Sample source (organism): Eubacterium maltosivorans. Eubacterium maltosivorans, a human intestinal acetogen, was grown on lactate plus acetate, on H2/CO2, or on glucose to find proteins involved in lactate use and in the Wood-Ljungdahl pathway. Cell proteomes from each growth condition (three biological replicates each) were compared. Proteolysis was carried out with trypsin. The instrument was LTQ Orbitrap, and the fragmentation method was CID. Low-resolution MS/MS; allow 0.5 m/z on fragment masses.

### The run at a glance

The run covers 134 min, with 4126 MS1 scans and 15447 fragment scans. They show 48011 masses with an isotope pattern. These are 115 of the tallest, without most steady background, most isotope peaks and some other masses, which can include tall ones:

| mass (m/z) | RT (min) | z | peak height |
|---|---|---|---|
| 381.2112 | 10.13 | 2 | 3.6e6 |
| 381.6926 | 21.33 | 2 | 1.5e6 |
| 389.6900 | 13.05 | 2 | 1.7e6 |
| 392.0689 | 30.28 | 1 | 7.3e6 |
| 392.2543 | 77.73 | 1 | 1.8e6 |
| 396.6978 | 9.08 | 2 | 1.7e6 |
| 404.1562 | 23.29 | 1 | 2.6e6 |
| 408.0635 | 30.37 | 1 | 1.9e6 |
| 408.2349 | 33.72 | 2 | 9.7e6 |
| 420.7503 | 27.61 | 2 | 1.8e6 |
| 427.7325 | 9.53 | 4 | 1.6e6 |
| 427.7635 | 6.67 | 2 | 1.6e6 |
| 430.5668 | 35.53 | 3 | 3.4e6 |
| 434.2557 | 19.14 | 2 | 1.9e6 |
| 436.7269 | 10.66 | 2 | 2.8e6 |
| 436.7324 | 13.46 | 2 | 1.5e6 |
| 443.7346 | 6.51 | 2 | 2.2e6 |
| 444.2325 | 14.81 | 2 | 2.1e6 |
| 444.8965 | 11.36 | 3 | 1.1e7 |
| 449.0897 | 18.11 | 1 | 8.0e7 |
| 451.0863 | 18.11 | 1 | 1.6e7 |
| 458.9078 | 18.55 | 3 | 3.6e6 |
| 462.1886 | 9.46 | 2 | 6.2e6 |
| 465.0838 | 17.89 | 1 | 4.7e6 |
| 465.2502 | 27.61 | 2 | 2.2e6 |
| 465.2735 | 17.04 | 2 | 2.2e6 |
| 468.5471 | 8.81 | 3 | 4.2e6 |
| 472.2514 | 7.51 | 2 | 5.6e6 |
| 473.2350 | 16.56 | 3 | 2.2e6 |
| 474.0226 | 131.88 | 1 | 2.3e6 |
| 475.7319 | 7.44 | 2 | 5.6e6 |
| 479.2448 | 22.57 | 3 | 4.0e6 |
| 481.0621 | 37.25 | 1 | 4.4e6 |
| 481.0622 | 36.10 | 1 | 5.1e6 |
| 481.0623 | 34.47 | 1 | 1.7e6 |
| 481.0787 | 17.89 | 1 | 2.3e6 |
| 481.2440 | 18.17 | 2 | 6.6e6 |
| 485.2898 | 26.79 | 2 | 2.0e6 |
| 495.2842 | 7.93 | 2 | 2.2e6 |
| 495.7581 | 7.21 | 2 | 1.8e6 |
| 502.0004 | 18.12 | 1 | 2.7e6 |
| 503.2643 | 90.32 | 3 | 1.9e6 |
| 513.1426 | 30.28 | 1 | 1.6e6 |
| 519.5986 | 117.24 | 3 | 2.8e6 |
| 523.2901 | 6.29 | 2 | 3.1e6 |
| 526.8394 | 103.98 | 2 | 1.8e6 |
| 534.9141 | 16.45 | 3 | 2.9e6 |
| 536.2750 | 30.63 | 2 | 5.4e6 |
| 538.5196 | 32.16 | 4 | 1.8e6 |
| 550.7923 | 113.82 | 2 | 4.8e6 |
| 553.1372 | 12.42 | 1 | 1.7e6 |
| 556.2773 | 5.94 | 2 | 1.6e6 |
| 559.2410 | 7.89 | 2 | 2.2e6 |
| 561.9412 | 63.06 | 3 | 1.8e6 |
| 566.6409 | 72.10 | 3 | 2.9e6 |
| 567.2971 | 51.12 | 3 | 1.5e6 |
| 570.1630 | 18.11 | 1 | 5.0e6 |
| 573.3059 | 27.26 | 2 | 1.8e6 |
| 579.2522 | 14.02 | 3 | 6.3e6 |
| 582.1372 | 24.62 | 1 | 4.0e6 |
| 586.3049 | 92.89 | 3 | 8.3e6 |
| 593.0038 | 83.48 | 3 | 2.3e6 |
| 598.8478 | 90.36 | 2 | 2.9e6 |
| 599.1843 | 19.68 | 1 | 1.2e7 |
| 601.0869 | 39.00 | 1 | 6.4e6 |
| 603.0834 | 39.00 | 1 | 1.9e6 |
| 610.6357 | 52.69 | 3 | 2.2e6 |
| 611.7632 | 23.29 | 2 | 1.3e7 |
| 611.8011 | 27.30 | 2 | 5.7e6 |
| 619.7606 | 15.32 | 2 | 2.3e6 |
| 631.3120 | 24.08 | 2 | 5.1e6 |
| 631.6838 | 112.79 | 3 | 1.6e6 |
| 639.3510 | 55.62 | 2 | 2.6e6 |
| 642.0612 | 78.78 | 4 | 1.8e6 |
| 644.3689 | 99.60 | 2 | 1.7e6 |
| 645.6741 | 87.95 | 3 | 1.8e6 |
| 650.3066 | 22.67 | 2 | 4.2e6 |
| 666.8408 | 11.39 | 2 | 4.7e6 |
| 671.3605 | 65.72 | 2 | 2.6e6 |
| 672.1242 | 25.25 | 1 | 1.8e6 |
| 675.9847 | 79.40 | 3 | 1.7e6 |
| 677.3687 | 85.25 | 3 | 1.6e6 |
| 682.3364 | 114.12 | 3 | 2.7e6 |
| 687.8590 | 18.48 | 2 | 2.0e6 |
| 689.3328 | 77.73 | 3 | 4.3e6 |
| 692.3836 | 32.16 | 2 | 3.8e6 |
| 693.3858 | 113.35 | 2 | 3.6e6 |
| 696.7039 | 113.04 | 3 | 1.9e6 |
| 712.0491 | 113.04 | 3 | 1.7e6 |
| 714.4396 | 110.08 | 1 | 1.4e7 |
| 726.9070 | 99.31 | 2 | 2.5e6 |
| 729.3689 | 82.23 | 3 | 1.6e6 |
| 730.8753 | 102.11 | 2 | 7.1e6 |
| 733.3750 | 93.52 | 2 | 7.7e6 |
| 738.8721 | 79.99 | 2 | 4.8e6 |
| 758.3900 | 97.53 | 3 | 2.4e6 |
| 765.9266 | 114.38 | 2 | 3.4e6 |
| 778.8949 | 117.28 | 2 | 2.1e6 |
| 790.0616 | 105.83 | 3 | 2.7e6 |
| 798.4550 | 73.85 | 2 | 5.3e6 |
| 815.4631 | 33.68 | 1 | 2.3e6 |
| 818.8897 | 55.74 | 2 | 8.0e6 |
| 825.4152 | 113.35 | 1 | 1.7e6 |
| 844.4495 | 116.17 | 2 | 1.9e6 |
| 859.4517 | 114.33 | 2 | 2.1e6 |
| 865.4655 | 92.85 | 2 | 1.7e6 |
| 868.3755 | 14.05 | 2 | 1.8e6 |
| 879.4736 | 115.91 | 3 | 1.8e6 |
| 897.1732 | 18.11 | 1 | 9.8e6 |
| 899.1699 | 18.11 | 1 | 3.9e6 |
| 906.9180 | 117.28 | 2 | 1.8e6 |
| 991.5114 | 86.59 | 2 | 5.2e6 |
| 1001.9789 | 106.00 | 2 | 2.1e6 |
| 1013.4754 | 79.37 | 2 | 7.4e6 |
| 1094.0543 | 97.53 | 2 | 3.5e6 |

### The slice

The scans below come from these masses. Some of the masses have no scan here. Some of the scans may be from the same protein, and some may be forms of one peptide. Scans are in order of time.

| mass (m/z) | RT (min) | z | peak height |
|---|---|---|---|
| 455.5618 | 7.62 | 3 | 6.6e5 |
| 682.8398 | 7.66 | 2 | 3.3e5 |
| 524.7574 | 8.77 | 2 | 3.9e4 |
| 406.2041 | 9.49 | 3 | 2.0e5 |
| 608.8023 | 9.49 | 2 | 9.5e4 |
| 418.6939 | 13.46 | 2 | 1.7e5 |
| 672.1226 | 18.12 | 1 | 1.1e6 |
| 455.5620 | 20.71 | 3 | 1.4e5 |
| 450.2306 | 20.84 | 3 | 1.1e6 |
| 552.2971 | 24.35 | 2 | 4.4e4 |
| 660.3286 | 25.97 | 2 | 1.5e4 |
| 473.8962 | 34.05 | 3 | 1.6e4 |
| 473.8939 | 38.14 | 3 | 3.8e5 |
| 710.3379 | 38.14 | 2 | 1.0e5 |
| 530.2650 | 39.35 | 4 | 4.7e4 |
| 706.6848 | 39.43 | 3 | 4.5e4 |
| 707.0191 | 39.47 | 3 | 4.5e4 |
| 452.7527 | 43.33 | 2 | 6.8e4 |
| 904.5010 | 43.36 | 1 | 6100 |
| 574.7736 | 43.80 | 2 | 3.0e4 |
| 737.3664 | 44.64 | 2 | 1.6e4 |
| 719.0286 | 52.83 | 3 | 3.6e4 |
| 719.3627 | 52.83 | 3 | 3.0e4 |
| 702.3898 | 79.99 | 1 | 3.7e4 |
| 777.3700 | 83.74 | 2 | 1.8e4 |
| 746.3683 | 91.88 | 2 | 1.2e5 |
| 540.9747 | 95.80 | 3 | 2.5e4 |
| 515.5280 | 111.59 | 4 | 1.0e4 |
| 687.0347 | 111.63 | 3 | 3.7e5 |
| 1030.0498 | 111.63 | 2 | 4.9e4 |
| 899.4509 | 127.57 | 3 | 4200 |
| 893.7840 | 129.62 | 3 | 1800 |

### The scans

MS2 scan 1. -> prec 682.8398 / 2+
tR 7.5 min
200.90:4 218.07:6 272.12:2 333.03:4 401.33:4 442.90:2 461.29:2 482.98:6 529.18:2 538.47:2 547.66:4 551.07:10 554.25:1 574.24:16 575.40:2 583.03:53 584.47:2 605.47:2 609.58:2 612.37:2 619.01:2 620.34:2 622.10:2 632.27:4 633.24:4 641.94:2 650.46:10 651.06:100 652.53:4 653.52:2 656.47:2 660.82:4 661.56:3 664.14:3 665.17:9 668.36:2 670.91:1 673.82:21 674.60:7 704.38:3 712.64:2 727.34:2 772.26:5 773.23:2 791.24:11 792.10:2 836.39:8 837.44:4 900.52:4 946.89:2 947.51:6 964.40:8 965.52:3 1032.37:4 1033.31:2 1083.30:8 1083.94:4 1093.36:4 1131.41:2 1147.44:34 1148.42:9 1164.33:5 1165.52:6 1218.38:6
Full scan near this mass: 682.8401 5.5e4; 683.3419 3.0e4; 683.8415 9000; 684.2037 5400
Sequences that fit:
#1 TVAEKM(ox)DIQDAK: secure, 99%
Protein: Electron transfer flavoprotein subunit alpha/FixB family protein (CPZ25_015220, A0A4P9CCM2)
Peaks accounted for:
583.03 → y10^2
1147.44 → b10
673.82 → precursor-H2O^2
574.24 → y5
791.24 → b7
1148.42 → b10 isotope
964.40 → y8
836.39 → y7
218.07 → y2
1218.38 → b11
333.03 → y3
1032.37 → b9
837.44 → y7 isotope
632.27 → y11^2
1093.36 → y9
965.52 → y8 isotope
1033.31 → b9 isotope
529.18 → b5
792.10 → b7 isotope
461.29 → y4
272.12 → b3
575.40 → y5 isotope

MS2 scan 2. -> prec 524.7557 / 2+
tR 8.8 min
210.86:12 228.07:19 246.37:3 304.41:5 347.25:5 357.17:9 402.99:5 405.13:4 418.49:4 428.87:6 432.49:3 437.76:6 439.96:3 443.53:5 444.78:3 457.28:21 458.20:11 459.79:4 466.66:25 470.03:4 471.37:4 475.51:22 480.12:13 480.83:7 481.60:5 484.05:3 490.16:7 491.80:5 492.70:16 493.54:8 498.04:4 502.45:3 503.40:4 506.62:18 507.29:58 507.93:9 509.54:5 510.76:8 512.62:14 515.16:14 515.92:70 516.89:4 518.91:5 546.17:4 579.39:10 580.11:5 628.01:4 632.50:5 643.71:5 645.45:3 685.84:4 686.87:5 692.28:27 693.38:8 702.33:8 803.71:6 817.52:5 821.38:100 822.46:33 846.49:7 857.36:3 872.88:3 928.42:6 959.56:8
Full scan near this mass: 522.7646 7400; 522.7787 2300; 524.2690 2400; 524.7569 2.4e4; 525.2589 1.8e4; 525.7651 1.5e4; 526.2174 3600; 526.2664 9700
Sequences that fit:
#1 VQEIM(ox)QER: secure, 99%
Protein: HDIG domain-containing protein (CPZ25_017675, A0A4V1GMF2)
Peaks accounted for:
821.38 → y6
515.92 → precursor-H2O^2
822.46 → y6 isotope
692.28 → y5
475.51 → y7^2
228.07 → b2
579.39 → y4
357.17 → b3
693.38 → y5 isotope
857.36 → b7-NH3

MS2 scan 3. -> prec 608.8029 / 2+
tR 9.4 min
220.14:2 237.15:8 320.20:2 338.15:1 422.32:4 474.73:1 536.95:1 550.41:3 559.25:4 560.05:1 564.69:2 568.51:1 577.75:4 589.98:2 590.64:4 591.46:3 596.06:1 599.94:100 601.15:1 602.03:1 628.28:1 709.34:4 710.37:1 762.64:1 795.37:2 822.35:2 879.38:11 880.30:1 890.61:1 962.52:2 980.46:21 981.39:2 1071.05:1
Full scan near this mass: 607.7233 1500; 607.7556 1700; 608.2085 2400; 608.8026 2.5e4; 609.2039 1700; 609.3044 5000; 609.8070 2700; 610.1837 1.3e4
Sequences that fit:
#1 VHTGLTADC(pam)TK: secure, 99%
Protein: Electron transfer flavoprotein subunit alpha/FixB family protein (CPZ25_015220, A0A4P9CCM2)
Peaks accounted for:
599.94 → precursor-H2O^2
980.46 → y9
879.38 → y8
237.15 → b2
709.34 → y6
422.32 → y3
559.25 → y10^2
550.41 → y10-H2O^2
981.39 → y9 isotope
962.52 → y9-H2O
320.20 → b3-H2O
822.35 → y7
220.14 → b2-NH3
795.37 → b8
338.15 → b3
880.30 → y8 isotope
710.37 → y6 isotope

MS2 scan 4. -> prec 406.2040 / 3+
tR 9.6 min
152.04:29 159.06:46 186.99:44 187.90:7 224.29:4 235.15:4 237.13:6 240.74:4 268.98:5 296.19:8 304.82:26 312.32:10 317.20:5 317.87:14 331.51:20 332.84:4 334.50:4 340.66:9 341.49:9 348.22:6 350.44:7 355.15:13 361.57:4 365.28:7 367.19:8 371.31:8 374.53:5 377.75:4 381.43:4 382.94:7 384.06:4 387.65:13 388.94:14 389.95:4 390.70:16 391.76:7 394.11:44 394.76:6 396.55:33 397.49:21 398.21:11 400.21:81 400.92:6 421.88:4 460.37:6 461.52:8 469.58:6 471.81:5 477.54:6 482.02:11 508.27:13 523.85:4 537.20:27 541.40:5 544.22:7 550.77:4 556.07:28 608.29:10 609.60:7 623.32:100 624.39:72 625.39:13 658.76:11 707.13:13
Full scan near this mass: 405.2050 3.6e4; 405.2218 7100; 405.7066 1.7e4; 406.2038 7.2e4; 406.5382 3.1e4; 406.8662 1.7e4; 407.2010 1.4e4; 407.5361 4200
Sequences that fit:
#1 VHTGLTADC(pam)TK: secure, 98%
Protein: Electron transfer flavoprotein subunit alpha/FixB family protein (CPZ25_015220, A0A4P9CCM2)
Peaks accounted for:
400.21 → precursor-H2O^3
537.20 → y4
304.82 → y5^2
508.27 → b5
355.15 → y6^2
398.21 → b8^2
608.29 → y5
340.66 → b7^2
237.13 → b2

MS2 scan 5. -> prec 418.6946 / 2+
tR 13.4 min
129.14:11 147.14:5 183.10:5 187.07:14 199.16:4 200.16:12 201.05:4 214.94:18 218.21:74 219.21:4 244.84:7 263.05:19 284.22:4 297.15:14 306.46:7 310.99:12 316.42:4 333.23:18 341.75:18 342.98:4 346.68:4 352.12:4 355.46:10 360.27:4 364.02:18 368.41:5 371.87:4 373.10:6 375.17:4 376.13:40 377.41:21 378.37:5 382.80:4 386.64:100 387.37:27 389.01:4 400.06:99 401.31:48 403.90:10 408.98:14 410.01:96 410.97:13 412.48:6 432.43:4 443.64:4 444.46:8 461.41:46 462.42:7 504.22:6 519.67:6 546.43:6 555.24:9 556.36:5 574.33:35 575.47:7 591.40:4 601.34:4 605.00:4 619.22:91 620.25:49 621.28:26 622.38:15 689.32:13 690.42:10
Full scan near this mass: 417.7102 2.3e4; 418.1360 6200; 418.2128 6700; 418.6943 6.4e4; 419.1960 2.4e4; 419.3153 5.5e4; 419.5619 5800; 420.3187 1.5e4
Relative to scan 1, the neutral mass is about 528.29 Da lighter. The peaks in common include scan 1's y2, y3, y4 and y5. Shifted by that mass: scan 1's b7 to 263.05 (b2 here), b9 to 504.22 (b4 here), b10 to 619.22 (b5 here).
Sequences that fit:
#1 M(ox)DIQDAK: secure, 99%
Protein: Electron transfer flavoprotein subunit alpha/FixB family protein (CPZ25_015220, A0A4P9CCM2)
Peaks accounted for:
410.01 → precursor-H2O^2
619.22 → b5
218.21 → y2
620.25 → b5 isotope
461.41 → y4
376.13 → b3
574.33 → y5
263.05 → b2
333.23 → y3
689.32 → y6
200.16 → y2-H2O
129.14 → y1-H2O
462.42 → y4 isotope
575.47 → y5 isotope
504.22 → b4
147.14 → y1

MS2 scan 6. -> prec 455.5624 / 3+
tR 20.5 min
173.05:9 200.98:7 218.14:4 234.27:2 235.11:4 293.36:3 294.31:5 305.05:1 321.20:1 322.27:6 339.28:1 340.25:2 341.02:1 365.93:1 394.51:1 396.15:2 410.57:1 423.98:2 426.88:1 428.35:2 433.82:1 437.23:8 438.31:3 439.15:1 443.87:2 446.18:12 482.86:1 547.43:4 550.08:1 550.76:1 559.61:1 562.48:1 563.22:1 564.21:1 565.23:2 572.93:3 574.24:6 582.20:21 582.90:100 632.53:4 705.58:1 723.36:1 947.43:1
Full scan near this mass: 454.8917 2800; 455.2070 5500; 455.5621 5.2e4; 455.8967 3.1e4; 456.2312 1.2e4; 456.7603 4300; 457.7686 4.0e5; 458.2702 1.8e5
The same neutral mass as scan 1, at another charge, but 13 min later. The peaks in common include scan 1's y2, y10^2 and y11^2.
Sequences that fit:
#1 TVAEKM(ox)DIQDAK: secure, 99%
Protein: Electron transfer flavoprotein subunit alpha/FixB family protein (CPZ25_015220, A0A4P9CCM2)
Peaks accounted for:
582.90 → y10^2
173.05 → a2
322.27 → y8^3
547.43 → y9^2
218.14 → y2
632.53 → y11^2
565.23 → b10-H2O^2
396.15 → b7^2

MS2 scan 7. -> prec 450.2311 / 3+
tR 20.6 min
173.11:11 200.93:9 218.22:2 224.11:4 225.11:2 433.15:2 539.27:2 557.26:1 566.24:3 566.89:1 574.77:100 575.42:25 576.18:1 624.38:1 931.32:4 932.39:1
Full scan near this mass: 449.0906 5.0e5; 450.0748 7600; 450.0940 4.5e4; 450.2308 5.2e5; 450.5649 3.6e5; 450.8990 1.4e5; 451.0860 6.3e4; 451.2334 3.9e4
Compared with scan 6, the neutral mass is about 15.99 Da lighter. Recurring here: scan 6's y2. Shifted by that mass, divided by the ion's charge: scan 6's y9^2 to 539.27, y10^2 to 574.77.
Sequences that fit:
#1 TVAEKMDIQDAK: probable, 90%
Protein: Electron transfer flavoprotein subunit alpha/FixB family protein (CPZ25_015220, A0A4P9CCM2)
Peaks accounted for:
574.77 → y10^2
173.11 → a2
218.22 → y2
539.27 → y9^2

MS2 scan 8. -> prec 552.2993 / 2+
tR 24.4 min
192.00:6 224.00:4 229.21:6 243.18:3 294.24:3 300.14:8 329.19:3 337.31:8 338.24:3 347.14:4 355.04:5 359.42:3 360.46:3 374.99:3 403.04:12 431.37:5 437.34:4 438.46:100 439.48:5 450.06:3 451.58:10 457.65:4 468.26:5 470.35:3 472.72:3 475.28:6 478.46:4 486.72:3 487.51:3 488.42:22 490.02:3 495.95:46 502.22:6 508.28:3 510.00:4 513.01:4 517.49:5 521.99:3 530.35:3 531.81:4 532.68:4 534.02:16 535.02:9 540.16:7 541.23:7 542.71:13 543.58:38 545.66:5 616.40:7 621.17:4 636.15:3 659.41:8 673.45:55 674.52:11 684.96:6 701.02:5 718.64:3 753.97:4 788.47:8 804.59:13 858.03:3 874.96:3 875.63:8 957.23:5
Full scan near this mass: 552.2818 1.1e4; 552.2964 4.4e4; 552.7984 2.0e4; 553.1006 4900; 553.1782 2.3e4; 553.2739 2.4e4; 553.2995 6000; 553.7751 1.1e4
Sequences that fit:
#1 IDAMGKELAR: secure, 99%
Protein: Electron transfer flavoprotein subunit alpha/FixB family protein (CPZ25_015220, A0A4P9CCM2)
Peaks accounted for:
438.46 → y8^2
673.45 → y6
495.95 → y9^2
543.58 → precursor-H2O^2
488.42 → y4
804.59 → y7
403.04 → y7^2
674.52 → y6 isotope
300.14 → b3
875.63 → y8
431.37 → b4
359.42 → y3

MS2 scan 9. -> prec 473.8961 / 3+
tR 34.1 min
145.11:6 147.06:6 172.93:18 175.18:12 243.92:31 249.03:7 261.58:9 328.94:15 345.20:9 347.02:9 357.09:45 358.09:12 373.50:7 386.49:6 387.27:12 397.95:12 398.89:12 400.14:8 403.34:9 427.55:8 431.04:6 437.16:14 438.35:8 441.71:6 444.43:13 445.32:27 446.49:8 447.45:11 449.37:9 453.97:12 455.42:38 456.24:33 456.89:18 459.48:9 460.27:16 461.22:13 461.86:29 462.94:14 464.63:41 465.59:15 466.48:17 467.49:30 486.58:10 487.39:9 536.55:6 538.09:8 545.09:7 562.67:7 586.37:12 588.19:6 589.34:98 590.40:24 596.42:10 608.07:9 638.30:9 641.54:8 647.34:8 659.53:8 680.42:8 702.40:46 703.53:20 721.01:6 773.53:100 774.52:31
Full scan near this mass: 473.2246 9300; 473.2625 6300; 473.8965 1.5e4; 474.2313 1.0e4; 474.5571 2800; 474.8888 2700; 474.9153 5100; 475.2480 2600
Sequences that fit:
#1 AC(pam)VDAGWVEKDR: probable, 90%
Protein: Electron transfer flavoprotein subunit alpha/FixB family protein (CPZ25_015220, A0A4P9CCM2)
Peaks accounted for:
445.32 → y7^2
460.27 → b4
437.16 → b8^2
175.18 → y1
345.20 → b3
588.19 → b6

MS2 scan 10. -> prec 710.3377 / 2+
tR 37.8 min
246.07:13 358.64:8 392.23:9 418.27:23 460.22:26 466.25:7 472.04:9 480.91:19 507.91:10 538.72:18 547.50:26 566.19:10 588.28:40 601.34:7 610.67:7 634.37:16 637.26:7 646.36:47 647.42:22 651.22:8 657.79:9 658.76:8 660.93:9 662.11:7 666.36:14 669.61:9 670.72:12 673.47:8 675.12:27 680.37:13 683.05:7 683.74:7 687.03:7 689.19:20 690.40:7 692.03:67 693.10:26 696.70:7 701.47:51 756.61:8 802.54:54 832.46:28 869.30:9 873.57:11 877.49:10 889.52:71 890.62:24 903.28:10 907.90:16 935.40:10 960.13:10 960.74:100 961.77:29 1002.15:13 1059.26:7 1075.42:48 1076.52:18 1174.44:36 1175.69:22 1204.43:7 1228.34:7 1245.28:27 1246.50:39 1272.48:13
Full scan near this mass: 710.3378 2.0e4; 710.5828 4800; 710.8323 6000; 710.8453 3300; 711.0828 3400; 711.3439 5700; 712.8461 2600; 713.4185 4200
Sequences that fit:
#1 AC(pam)VDAGWVEKDR: secure, 99%
Protein: Electron transfer flavoprotein subunit alpha/FixB family protein (CPZ25_015220, A0A4P9CCM2)
Peaks accounted for:
960.74 → y8
889.52 → y7
701.47 → precursor-H2O^2
1075.42 → y9
646.36 → y5
588.28 → b6
1174.44 → y10
961.77 → y8 isotope
832.46 → y6
675.12 → y11^2
460.22 → b4
890.62 → y7 isotope
418.27 → y3
647.42 → y5 isotope
480.91 → y8^2
1076.52 → y9 isotope
246.07 → b2
873.57 → b8

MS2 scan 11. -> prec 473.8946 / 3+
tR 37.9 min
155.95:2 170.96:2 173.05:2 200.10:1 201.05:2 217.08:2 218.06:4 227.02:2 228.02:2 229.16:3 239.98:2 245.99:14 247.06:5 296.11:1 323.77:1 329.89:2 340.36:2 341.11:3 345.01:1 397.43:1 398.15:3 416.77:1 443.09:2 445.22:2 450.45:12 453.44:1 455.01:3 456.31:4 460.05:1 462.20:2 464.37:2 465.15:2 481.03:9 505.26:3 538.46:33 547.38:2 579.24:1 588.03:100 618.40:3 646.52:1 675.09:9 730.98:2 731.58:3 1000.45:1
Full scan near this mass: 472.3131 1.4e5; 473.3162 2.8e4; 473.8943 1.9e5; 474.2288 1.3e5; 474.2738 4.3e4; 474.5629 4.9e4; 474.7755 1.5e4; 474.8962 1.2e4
Same neutral mass as scan 10, in a different charge state and at about the same time. Recurring here: that scan's b2, y8^2 and y11^2.
Sequences that fit:
#1 AC(pam)VDAGWVEKDR: secure, 99%
Protein: Electron transfer flavoprotein subunit alpha/FixB family protein (CPZ25_015220, A0A4P9CCM2)
Peaks accounted for:
588.03 → y10^2 or b6
538.46 → y9^2
245.99 → b2
450.45 → y11^3
675.09 → y11^2
481.03 → y8^2
218.06 → a2
547.38 → y4

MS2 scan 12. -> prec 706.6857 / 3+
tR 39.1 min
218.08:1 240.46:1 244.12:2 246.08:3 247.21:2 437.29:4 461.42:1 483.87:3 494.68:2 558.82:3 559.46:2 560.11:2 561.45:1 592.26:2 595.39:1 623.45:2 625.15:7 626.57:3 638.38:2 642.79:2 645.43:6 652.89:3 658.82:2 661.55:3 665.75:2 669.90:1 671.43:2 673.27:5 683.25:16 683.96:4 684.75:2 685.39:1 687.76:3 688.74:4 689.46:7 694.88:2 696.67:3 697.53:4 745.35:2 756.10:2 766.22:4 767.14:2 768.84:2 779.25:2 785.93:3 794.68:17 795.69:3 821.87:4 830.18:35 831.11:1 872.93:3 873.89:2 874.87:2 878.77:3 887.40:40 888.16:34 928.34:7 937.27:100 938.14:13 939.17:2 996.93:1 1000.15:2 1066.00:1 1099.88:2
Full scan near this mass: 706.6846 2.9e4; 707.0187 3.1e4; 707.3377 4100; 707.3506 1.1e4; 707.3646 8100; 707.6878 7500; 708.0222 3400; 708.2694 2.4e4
Relative to scan 11, the neutral mass is about 698.37 Da heavier. Recurring here: that scan's b2. Shifted by that mass, divided by the ion's charge: scan 11's y8^2 to 830.18 (y15^2 here), y9^2 to 887.40 (y16^2 here), y11^3 to 683.25 (y18^3 here).
Sequences that fit:
#1 AC(pam)VDAGWVEKDRQVGQTGK: secure, 99%
Protein: Electron transfer flavoprotein subunit alpha/FixB family protein (CPZ25_015220, A0A4P9CCM2)
Peaks accounted for:
937.27 → y17^2
887.40 → y16^2
830.18 → y15^2
794.68 → y14^2
683.25 → y18^3
246.08 → b2
558.82 → y10^2

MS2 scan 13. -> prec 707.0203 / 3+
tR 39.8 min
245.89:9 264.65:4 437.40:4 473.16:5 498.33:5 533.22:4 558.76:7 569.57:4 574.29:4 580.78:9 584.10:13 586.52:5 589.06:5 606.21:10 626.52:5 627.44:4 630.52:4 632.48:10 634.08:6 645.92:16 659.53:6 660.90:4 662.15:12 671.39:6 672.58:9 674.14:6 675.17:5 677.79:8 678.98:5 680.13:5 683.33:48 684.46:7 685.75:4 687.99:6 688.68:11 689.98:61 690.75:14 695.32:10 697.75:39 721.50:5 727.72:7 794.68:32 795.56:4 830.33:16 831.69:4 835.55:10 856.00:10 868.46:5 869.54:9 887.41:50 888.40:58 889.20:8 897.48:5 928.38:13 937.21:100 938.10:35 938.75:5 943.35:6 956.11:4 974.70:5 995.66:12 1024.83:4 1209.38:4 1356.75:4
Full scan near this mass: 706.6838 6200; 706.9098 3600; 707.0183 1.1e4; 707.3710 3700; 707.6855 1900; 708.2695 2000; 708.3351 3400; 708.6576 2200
Sequences that fit:
#1 AC(pam)VDAGWVEKDRQVGQTGK isolated at M+1: probable, 90%
Protein: Electron transfer flavoprotein subunit alpha/FixB family protein (CPZ25_015220, A0A4P9CCM2)
Peaks accounted for:
937.21 → y17^2
887.41 → y16^2
683.33 → y18^3
794.68 → y14^2
830.33 → y15^2
928.38 → y17-H2O^2 or y17-NH3^2
672.58 → y12^2
245.89 → y5^2 or b2
558.76 → y10^2
473.16 → y5-NH3

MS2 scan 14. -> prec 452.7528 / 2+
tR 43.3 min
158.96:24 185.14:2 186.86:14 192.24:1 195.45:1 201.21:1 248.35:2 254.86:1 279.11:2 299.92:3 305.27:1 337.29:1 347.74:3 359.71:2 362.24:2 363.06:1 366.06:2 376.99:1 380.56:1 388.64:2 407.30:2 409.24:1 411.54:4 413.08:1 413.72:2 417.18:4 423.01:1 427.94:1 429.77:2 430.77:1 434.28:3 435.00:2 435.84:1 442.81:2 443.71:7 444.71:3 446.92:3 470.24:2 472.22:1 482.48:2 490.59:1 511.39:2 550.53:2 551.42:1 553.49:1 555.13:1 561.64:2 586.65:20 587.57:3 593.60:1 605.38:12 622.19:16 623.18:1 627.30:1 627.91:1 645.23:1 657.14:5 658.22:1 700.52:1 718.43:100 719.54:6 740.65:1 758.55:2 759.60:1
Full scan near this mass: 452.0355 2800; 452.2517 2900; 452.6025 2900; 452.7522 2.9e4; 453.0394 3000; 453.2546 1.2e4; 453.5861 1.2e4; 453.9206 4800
Sequences that fit:
#1 SVLDLETK: secure, 99%
Protein: HDIG domain-containing protein (CPZ25_017675, A0A4V1GMF2)
Peaks accounted for:
718.43 → y6
158.96 → a2
186.86 → b2
605.38 → y5
443.71 → precursor-H2O^2
719.54 → y6 isotope
359.71 → y6^2
248.35 → y2

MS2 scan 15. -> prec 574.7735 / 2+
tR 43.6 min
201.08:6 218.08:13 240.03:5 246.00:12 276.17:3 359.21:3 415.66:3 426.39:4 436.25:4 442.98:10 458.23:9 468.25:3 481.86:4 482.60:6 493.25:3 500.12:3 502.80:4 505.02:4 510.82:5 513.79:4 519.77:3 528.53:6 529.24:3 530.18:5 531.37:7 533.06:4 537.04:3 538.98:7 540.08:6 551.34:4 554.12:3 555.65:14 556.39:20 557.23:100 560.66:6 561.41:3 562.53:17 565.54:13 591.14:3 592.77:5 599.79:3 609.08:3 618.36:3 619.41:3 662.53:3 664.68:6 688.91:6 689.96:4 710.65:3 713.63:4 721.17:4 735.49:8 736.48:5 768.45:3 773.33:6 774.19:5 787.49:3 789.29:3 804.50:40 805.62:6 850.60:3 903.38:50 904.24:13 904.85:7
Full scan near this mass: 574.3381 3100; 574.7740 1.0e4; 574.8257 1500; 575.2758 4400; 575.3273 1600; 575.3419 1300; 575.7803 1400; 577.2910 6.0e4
Compared with scan 10, the neutral mass is about 271.13 Da lighter. Shared peaks include scan 10's b2. Moved by the same mass: scan 10's y6 to 561.41 (y4 here), y7 to 618.36 (y5 here), y9 to 804.50 (y7 here), y10 to 903.38 (y8 here).
Sequences that fit:
#1 AC(pam)VDAGWVEK: secure, 99%
Protein: Electron transfer flavoprotein subunit alpha/FixB family protein (CPZ25_015220, A0A4P9CCM2)
Peaks accounted for:
903.38 → y8
804.50 → y7
218.08 → a2
565.54 → precursor-H2O^2
904.24 → y8 isotope
246.00 → b2
805.62 → y7 isotope
618.36 → y5
276.17 → y2
561.41 → y4

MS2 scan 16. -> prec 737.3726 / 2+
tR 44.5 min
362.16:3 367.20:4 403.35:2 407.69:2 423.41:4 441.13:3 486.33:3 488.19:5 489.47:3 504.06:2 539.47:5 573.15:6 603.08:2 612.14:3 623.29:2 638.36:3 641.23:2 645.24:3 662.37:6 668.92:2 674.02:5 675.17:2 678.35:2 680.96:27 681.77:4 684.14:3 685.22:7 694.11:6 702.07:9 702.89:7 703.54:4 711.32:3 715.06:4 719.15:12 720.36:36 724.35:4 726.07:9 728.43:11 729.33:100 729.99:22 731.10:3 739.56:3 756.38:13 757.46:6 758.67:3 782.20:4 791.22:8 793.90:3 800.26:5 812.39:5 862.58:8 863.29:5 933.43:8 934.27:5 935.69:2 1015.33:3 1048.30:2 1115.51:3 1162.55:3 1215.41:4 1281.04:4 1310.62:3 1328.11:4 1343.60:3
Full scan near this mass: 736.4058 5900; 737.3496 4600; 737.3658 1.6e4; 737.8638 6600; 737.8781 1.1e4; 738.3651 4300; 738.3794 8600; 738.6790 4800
Sequences that fit:
#1 LPTNDAAEC(pam)EVIK: secure, 99%
Protein: Electron transfer flavoprotein subunit alpha/FixB family protein (CPZ25_015220, A0A4P9CCM2)
Peaks accounted for:
729.33 → precursor-NH3^2
680.96 → y12^2
728.43 → precursor-H2O^2
933.43 → y8
662.37 → y5
488.19 → y4
934.27 → y8 isotope
812.39 → b8
612.14 → b6
1162.55 → y10
1343.60 → y12-NH3
1310.62 → b12-NH3
645.24 → y5-NH3
1115.51 → b10

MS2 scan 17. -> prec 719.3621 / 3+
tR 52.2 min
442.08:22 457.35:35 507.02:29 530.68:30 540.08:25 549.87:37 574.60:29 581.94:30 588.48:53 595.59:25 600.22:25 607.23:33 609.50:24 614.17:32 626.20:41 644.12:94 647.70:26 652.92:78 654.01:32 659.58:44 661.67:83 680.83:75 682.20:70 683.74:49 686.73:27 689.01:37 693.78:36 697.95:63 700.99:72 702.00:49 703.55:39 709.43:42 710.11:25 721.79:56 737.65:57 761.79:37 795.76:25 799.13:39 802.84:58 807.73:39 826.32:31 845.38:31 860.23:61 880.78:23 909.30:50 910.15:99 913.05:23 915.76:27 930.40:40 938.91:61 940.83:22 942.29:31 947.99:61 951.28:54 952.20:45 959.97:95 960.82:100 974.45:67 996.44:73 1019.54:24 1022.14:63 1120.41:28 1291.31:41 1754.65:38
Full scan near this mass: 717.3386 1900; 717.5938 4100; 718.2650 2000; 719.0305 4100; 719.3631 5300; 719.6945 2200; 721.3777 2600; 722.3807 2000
Sequences that fit:
#1 VHTGLTADC(pam)TKLEINPEDK isolated at M+1: uncertain, 50%
#2 another sequence or form: uncertain, 50%
Protein: Electron transfer flavoprotein subunit alpha/FixB family protein (CPZ25_015220, A0A4P9CCM2), if the peptide is right
Peaks accounted for:
959.97 → y17^2
680.83 → y11^2
909.30 → y16^2
647.70 → b12-H2O^2 or b12-NH3^2
600.22 → b11^2
1019.54 → y18-H2O^2
609.50 → b6
880.78 → y15^2

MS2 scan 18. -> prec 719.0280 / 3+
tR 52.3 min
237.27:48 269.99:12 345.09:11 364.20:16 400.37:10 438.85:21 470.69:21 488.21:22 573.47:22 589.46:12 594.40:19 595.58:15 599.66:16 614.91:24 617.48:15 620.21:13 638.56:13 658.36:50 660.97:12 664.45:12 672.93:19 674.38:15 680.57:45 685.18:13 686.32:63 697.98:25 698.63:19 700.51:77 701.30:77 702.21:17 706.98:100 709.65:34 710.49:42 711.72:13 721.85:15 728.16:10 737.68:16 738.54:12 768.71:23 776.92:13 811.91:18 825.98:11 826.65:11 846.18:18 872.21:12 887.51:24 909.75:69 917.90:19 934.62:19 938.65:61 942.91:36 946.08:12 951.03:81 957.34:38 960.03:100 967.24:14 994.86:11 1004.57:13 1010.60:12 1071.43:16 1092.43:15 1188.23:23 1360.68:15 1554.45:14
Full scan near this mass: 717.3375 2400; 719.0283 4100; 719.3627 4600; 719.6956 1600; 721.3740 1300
Sequences that fit:
#1 VHTGLTADC(pam)TKLEINPEDK: probable, 90%
Protein: Electron transfer flavoprotein subunit alpha/FixB family protein (CPZ25_015220, A0A4P9CCM2)
Peaks accounted for:
960.03 → y17^2
951.03 → y17-H2O^2
909.75 → y16^2
686.32 → y18^3
938.65 → b17-H2O^2
237.27 → b2
680.57 → b7 or y11^2
957.34 → y8
488.21 → y4
599.66 → b11^2
1360.68 → y11
872.21 → y15-H2O^2
400.37 → b11^3

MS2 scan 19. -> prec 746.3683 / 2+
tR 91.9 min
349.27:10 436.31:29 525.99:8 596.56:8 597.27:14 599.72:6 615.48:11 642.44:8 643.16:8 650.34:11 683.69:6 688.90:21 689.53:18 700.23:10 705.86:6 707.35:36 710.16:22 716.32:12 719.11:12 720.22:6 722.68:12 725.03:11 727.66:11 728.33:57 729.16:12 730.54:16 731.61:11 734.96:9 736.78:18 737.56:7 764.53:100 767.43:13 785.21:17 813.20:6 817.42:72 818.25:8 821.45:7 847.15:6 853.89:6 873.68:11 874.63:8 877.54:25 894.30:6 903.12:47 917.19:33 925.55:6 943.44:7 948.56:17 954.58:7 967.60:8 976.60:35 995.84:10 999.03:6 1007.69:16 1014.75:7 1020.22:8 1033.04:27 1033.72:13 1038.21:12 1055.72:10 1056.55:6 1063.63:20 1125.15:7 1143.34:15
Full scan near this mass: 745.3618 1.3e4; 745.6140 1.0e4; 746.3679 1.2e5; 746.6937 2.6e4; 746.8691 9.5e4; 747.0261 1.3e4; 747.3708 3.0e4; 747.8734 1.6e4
Sequences that fit:
#1 EDLADALGGTISSSR: secure, 99%
Protein: Electron transfer flavoprotein subunit alpha/FixB family protein (CPZ25_015220, A0A4P9CCM2)
Peaks accounted for:
764.53 → y8
728.33 → b7
707.35 → y7
436.31 → y4
877.54 → y9
1063.63 → y11
785.21 → b8
948.56 → y10
597.27 → b6-H2O
767.43 → b8-H2O
729.16 → b7 isotope
650.34 → y6
615.48 → b6 or y13-H2O^2
349.27 → y3
943.44 → b10
925.55 → b10-H2O

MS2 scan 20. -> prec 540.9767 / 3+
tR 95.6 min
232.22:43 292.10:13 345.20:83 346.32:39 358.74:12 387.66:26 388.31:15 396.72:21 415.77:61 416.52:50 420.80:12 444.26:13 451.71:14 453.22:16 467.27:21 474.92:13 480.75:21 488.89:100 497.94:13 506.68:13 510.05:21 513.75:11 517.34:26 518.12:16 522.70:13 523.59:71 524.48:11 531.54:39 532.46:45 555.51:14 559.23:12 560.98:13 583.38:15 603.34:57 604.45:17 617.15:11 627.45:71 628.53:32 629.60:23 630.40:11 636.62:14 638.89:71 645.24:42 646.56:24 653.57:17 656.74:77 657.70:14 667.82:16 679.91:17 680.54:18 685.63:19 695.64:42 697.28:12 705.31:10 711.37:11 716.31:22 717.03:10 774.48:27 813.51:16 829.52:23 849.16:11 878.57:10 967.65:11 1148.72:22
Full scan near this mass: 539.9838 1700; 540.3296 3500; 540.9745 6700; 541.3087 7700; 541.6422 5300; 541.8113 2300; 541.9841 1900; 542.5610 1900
Sequences that fit:
#1 YKPEVVLFGATAIGR: secure, 99%
Protein: Electron transfer flavoprotein subunit alpha/FixB family protein (CPZ25_015220, A0A4P9CCM2)
Peaks accounted for:
488.89 → b8^2
345.20 → y3
638.89 → b12^2
603.34 → b11^2
232.22 → y2
695.64 → b13^2
645.24 → y7
517.34 → y5
829.52 → b7
716.31 → b6
396.72 → y8^2
453.22 → y9^2
292.10 → b2
358.74 → b6^2
617.15 → y12^2 or b5

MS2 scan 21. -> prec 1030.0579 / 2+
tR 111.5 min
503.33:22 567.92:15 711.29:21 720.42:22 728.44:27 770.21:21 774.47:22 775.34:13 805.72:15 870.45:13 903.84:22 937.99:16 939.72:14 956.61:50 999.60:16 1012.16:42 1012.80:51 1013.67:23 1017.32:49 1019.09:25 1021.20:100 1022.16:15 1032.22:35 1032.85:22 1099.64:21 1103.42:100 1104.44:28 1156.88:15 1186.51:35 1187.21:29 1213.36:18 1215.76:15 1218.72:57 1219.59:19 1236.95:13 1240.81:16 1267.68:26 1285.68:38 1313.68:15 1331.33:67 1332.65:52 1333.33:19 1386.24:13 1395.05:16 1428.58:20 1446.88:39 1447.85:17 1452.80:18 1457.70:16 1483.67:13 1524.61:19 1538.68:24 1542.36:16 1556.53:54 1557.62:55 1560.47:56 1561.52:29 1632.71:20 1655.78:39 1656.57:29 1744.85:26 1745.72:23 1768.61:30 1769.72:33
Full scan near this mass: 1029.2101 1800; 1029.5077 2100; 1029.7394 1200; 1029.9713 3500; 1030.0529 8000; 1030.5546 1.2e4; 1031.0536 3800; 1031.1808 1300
Sequences that fit:
#1 GKELANDLDTEVTAVVLGSK: secure, 99%
Protein: Electron transfer flavoprotein subunit alpha/FixB family protein (CPZ25_015220, A0A4P9CCM2)
Peaks accounted for:
1021.20 → precursor-H2O^2
1103.42 → y11
1218.72 → y12
1560.47 → y15
1557.62 → b15 isotope
1556.53 → b15
956.61 → b9
1446.88 → y14
1655.78 → b16
1285.68 → b12
1186.51 → b11
1561.52 → y15 isotope
1104.44 → y11 isotope
728.44 → b7
1267.68 → b12-H2O
1744.85 → y17
1538.68 → b15-H2O
1745.72 → y17 isotope
503.33 → y5
774.47 → y8
711.29 → b7-NH3
1219.59 → y12 isotope
1447.85 → y14 isotope
1457.70 → b14
1313.68 → y13-H2O
775.34 → y8 isotope

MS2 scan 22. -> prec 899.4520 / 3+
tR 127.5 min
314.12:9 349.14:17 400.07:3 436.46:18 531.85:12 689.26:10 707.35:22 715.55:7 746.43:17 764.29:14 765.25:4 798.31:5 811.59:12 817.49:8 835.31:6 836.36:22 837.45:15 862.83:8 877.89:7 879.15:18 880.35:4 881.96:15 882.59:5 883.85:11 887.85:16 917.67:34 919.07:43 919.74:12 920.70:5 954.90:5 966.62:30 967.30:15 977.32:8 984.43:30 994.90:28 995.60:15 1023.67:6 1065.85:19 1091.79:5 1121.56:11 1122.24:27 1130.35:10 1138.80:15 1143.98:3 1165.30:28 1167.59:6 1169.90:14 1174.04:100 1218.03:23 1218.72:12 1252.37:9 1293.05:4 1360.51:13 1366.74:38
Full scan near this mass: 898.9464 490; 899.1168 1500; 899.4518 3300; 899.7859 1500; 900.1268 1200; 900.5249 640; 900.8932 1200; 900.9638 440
Sequences that fit:
#1 GM(ox)ASPENFKLLEDLADALGGTISSSR isolated at M+1: probable, 85%
#2 another sequence or form: outside chance, 15%
Protein: Electron transfer flavoprotein subunit alpha/FixB family protein (CPZ25_015220, A0A4P9CCM2)
Peaks accounted for:
1174.04 → b23^2
966.62 → b18^2
1165.30 → b23-H2O^2
994.90 → b19^2
1218.03 → b24^2
707.35 → y7
349.14 → y3
746.43 → y15^2 or y8-H2O
764.29 → y8
1121.56 → b22-H2O^2
689.26 → y7-H2O
1130.35 → b22^2
1252.37 → b25-H2O^2
1023.67 → b20^2
1167.59 → y22^2
765.25 → y8 isotope

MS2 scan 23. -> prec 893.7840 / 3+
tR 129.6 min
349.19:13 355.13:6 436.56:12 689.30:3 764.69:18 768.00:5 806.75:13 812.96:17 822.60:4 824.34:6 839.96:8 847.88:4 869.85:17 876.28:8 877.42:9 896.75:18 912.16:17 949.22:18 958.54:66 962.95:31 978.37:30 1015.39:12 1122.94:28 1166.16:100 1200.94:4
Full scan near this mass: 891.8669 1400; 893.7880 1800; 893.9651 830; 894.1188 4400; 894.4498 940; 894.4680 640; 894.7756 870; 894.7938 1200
Relative to scan 19, this peptide measures about 1187.61 Da heavier. The peaks in common include scan 19's y3, y4 and y9.
Sequences that fit:
#1 GMASPENFKLLEDLADALGGTISSSR: uncertain, 60%
#2 another sequence or form: uncertain, 40%
Protein: Electron transfer flavoprotein subunit alpha/FixB family protein (CPZ25_015220, A0A4P9CCM2), if the peptide is right
Peaks accounted for:
1166.16 → b23^2
958.54 → b18^2
978.37 → b19-H2O^2
1122.94 → b22^2
764.69 → y8 or b14-H2O^2
349.19 → y3
1015.39 → b20^2
436.56 → y4
877.42 → y9
1200.94 → b24-H2O^2
689.30 → y7-H2O

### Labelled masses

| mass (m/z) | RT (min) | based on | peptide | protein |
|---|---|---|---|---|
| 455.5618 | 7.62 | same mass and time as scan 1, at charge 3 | TVAEKM(ox)DIQDAK | Electron transfer flavoprotein subunit alpha/FixB family protein (A0A4P9CCM2) |
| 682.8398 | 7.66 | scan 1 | TVAEKM(ox)DIQDAK | Electron transfer flavoprotein subunit alpha/FixB family protein (A0A4P9CCM2) |
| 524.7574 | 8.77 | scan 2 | VQEIM(ox)QER | HDIG domain-containing protein (A0A4V1GMF2) |
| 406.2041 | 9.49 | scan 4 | VHTGLTADC(pam)TK | Electron transfer flavoprotein subunit alpha/FixB family protein (A0A4P9CCM2) |
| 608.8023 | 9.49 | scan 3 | VHTGLTADC(pam)TK | Electron transfer flavoprotein subunit alpha/FixB family protein (A0A4P9CCM2) |
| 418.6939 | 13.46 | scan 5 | M(ox)DIQDAK | Electron transfer flavoprotein subunit alpha/FixB family protein (A0A4P9CCM2) |
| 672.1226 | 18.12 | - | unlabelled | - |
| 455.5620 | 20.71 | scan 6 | TVAEKM(ox)DIQDAK | Electron transfer flavoprotein subunit alpha/FixB family protein (A0A4P9CCM2) |
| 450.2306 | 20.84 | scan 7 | TVAEKMDIQDAK | Electron transfer flavoprotein subunit alpha/FixB family protein (A0A4P9CCM2) |
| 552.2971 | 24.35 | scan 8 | IDAMGKELAR | Electron transfer flavoprotein subunit alpha/FixB family protein (A0A4P9CCM2) |
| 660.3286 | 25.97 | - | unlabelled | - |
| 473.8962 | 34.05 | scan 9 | AC(pam)VDAGWVEKDR | Electron transfer flavoprotein subunit alpha/FixB family protein (A0A4P9CCM2) |
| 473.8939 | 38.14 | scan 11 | AC(pam)VDAGWVEKDR | Electron transfer flavoprotein subunit alpha/FixB family protein (A0A4P9CCM2) |
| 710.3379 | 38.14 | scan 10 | AC(pam)VDAGWVEKDR | Electron transfer flavoprotein subunit alpha/FixB family protein (A0A4P9CCM2) |
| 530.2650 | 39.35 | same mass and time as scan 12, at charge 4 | AC(pam)VDAGWVEKDRQVGQTGK | Electron transfer flavoprotein subunit alpha/FixB family protein (A0A4P9CCM2) |
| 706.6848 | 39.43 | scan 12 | AC(pam)VDAGWVEKDRQVGQTGK | Electron transfer flavoprotein subunit alpha/FixB family protein (A0A4P9CCM2) |
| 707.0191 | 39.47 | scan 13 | AC(pam)VDAGWVEKDRQVGQTGK isolated at M+1 | Electron transfer flavoprotein subunit alpha/FixB family protein (A0A4P9CCM2) |
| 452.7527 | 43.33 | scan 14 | SVLDLETK | HDIG domain-containing protein (A0A4V1GMF2) |
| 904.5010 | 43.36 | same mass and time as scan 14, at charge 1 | SVLDLETK | HDIG domain-containing protein (A0A4V1GMF2) |
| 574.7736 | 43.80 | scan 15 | AC(pam)VDAGWVEK | Electron transfer flavoprotein subunit alpha/FixB family protein (A0A4P9CCM2) |
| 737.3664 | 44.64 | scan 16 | LPTNDAAEC(pam)EVIK | Electron transfer flavoprotein subunit alpha/FixB family protein (A0A4P9CCM2) |
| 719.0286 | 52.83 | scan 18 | VHTGLTADC(pam)TKLEINPEDK | Electron transfer flavoprotein subunit alpha/FixB family protein (A0A4P9CCM2) |
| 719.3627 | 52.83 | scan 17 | VHTGLTADC(pam)TKLEINPEDK isolated at M+1 (uncertain) | Electron transfer flavoprotein subunit alpha/FixB family protein (A0A4P9CCM2), if the peptide is right |
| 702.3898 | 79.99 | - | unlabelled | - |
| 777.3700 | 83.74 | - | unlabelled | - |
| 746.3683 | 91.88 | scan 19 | EDLADALGGTISSSR | Electron transfer flavoprotein subunit alpha/FixB family protein (A0A4P9CCM2) |
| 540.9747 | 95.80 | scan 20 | YKPEVVLFGATAIGR | Electron transfer flavoprotein subunit alpha/FixB family protein (A0A4P9CCM2) |
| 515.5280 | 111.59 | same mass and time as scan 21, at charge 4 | GKELANDLDTEVTAVVLGSK | Electron transfer flavoprotein subunit alpha/FixB family protein (A0A4P9CCM2) |
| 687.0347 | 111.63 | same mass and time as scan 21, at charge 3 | GKELANDLDTEVTAVVLGSK | Electron transfer flavoprotein subunit alpha/FixB family protein (A0A4P9CCM2) |
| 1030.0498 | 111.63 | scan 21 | GKELANDLDTEVTAVVLGSK | Electron transfer flavoprotein subunit alpha/FixB family protein (A0A4P9CCM2) |
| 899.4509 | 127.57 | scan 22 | GM(ox)ASPENFKLLEDLADALGGTISSSR isolated at M+1 | Electron transfer flavoprotein subunit alpha/FixB family protein (A0A4P9CCM2) |
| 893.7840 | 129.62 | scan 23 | GMASPENFKLLEDLADALGGTISSSR (uncertain) | Electron transfer flavoprotein subunit alpha/FixB family protein (A0A4P9CCM2), if the peptide is right |

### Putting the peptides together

- Scans 1, 3, 4, 5, 6, 7, 8, 9, 10, 11, 12, 13, 15, 16, 18, 19, 20, 21 and 22: 13 peptides of Electron transfer flavoprotein subunit alpha/FixB family protein (CPZ25_015220, A0A4P9CCM2). These scans cover residues 31-60, 93-107, 117-135, 172-184, 204-215 and 223-267 of its 336 residues. Scans 17 and 23 may belong here too.
- Scans 2 and 14: 2 peptides of HDIG domain-containing protein (CPZ25_017675, A0A4V1GMF2). These scans cover residues 70-77 and 129-136 of its 193 residues.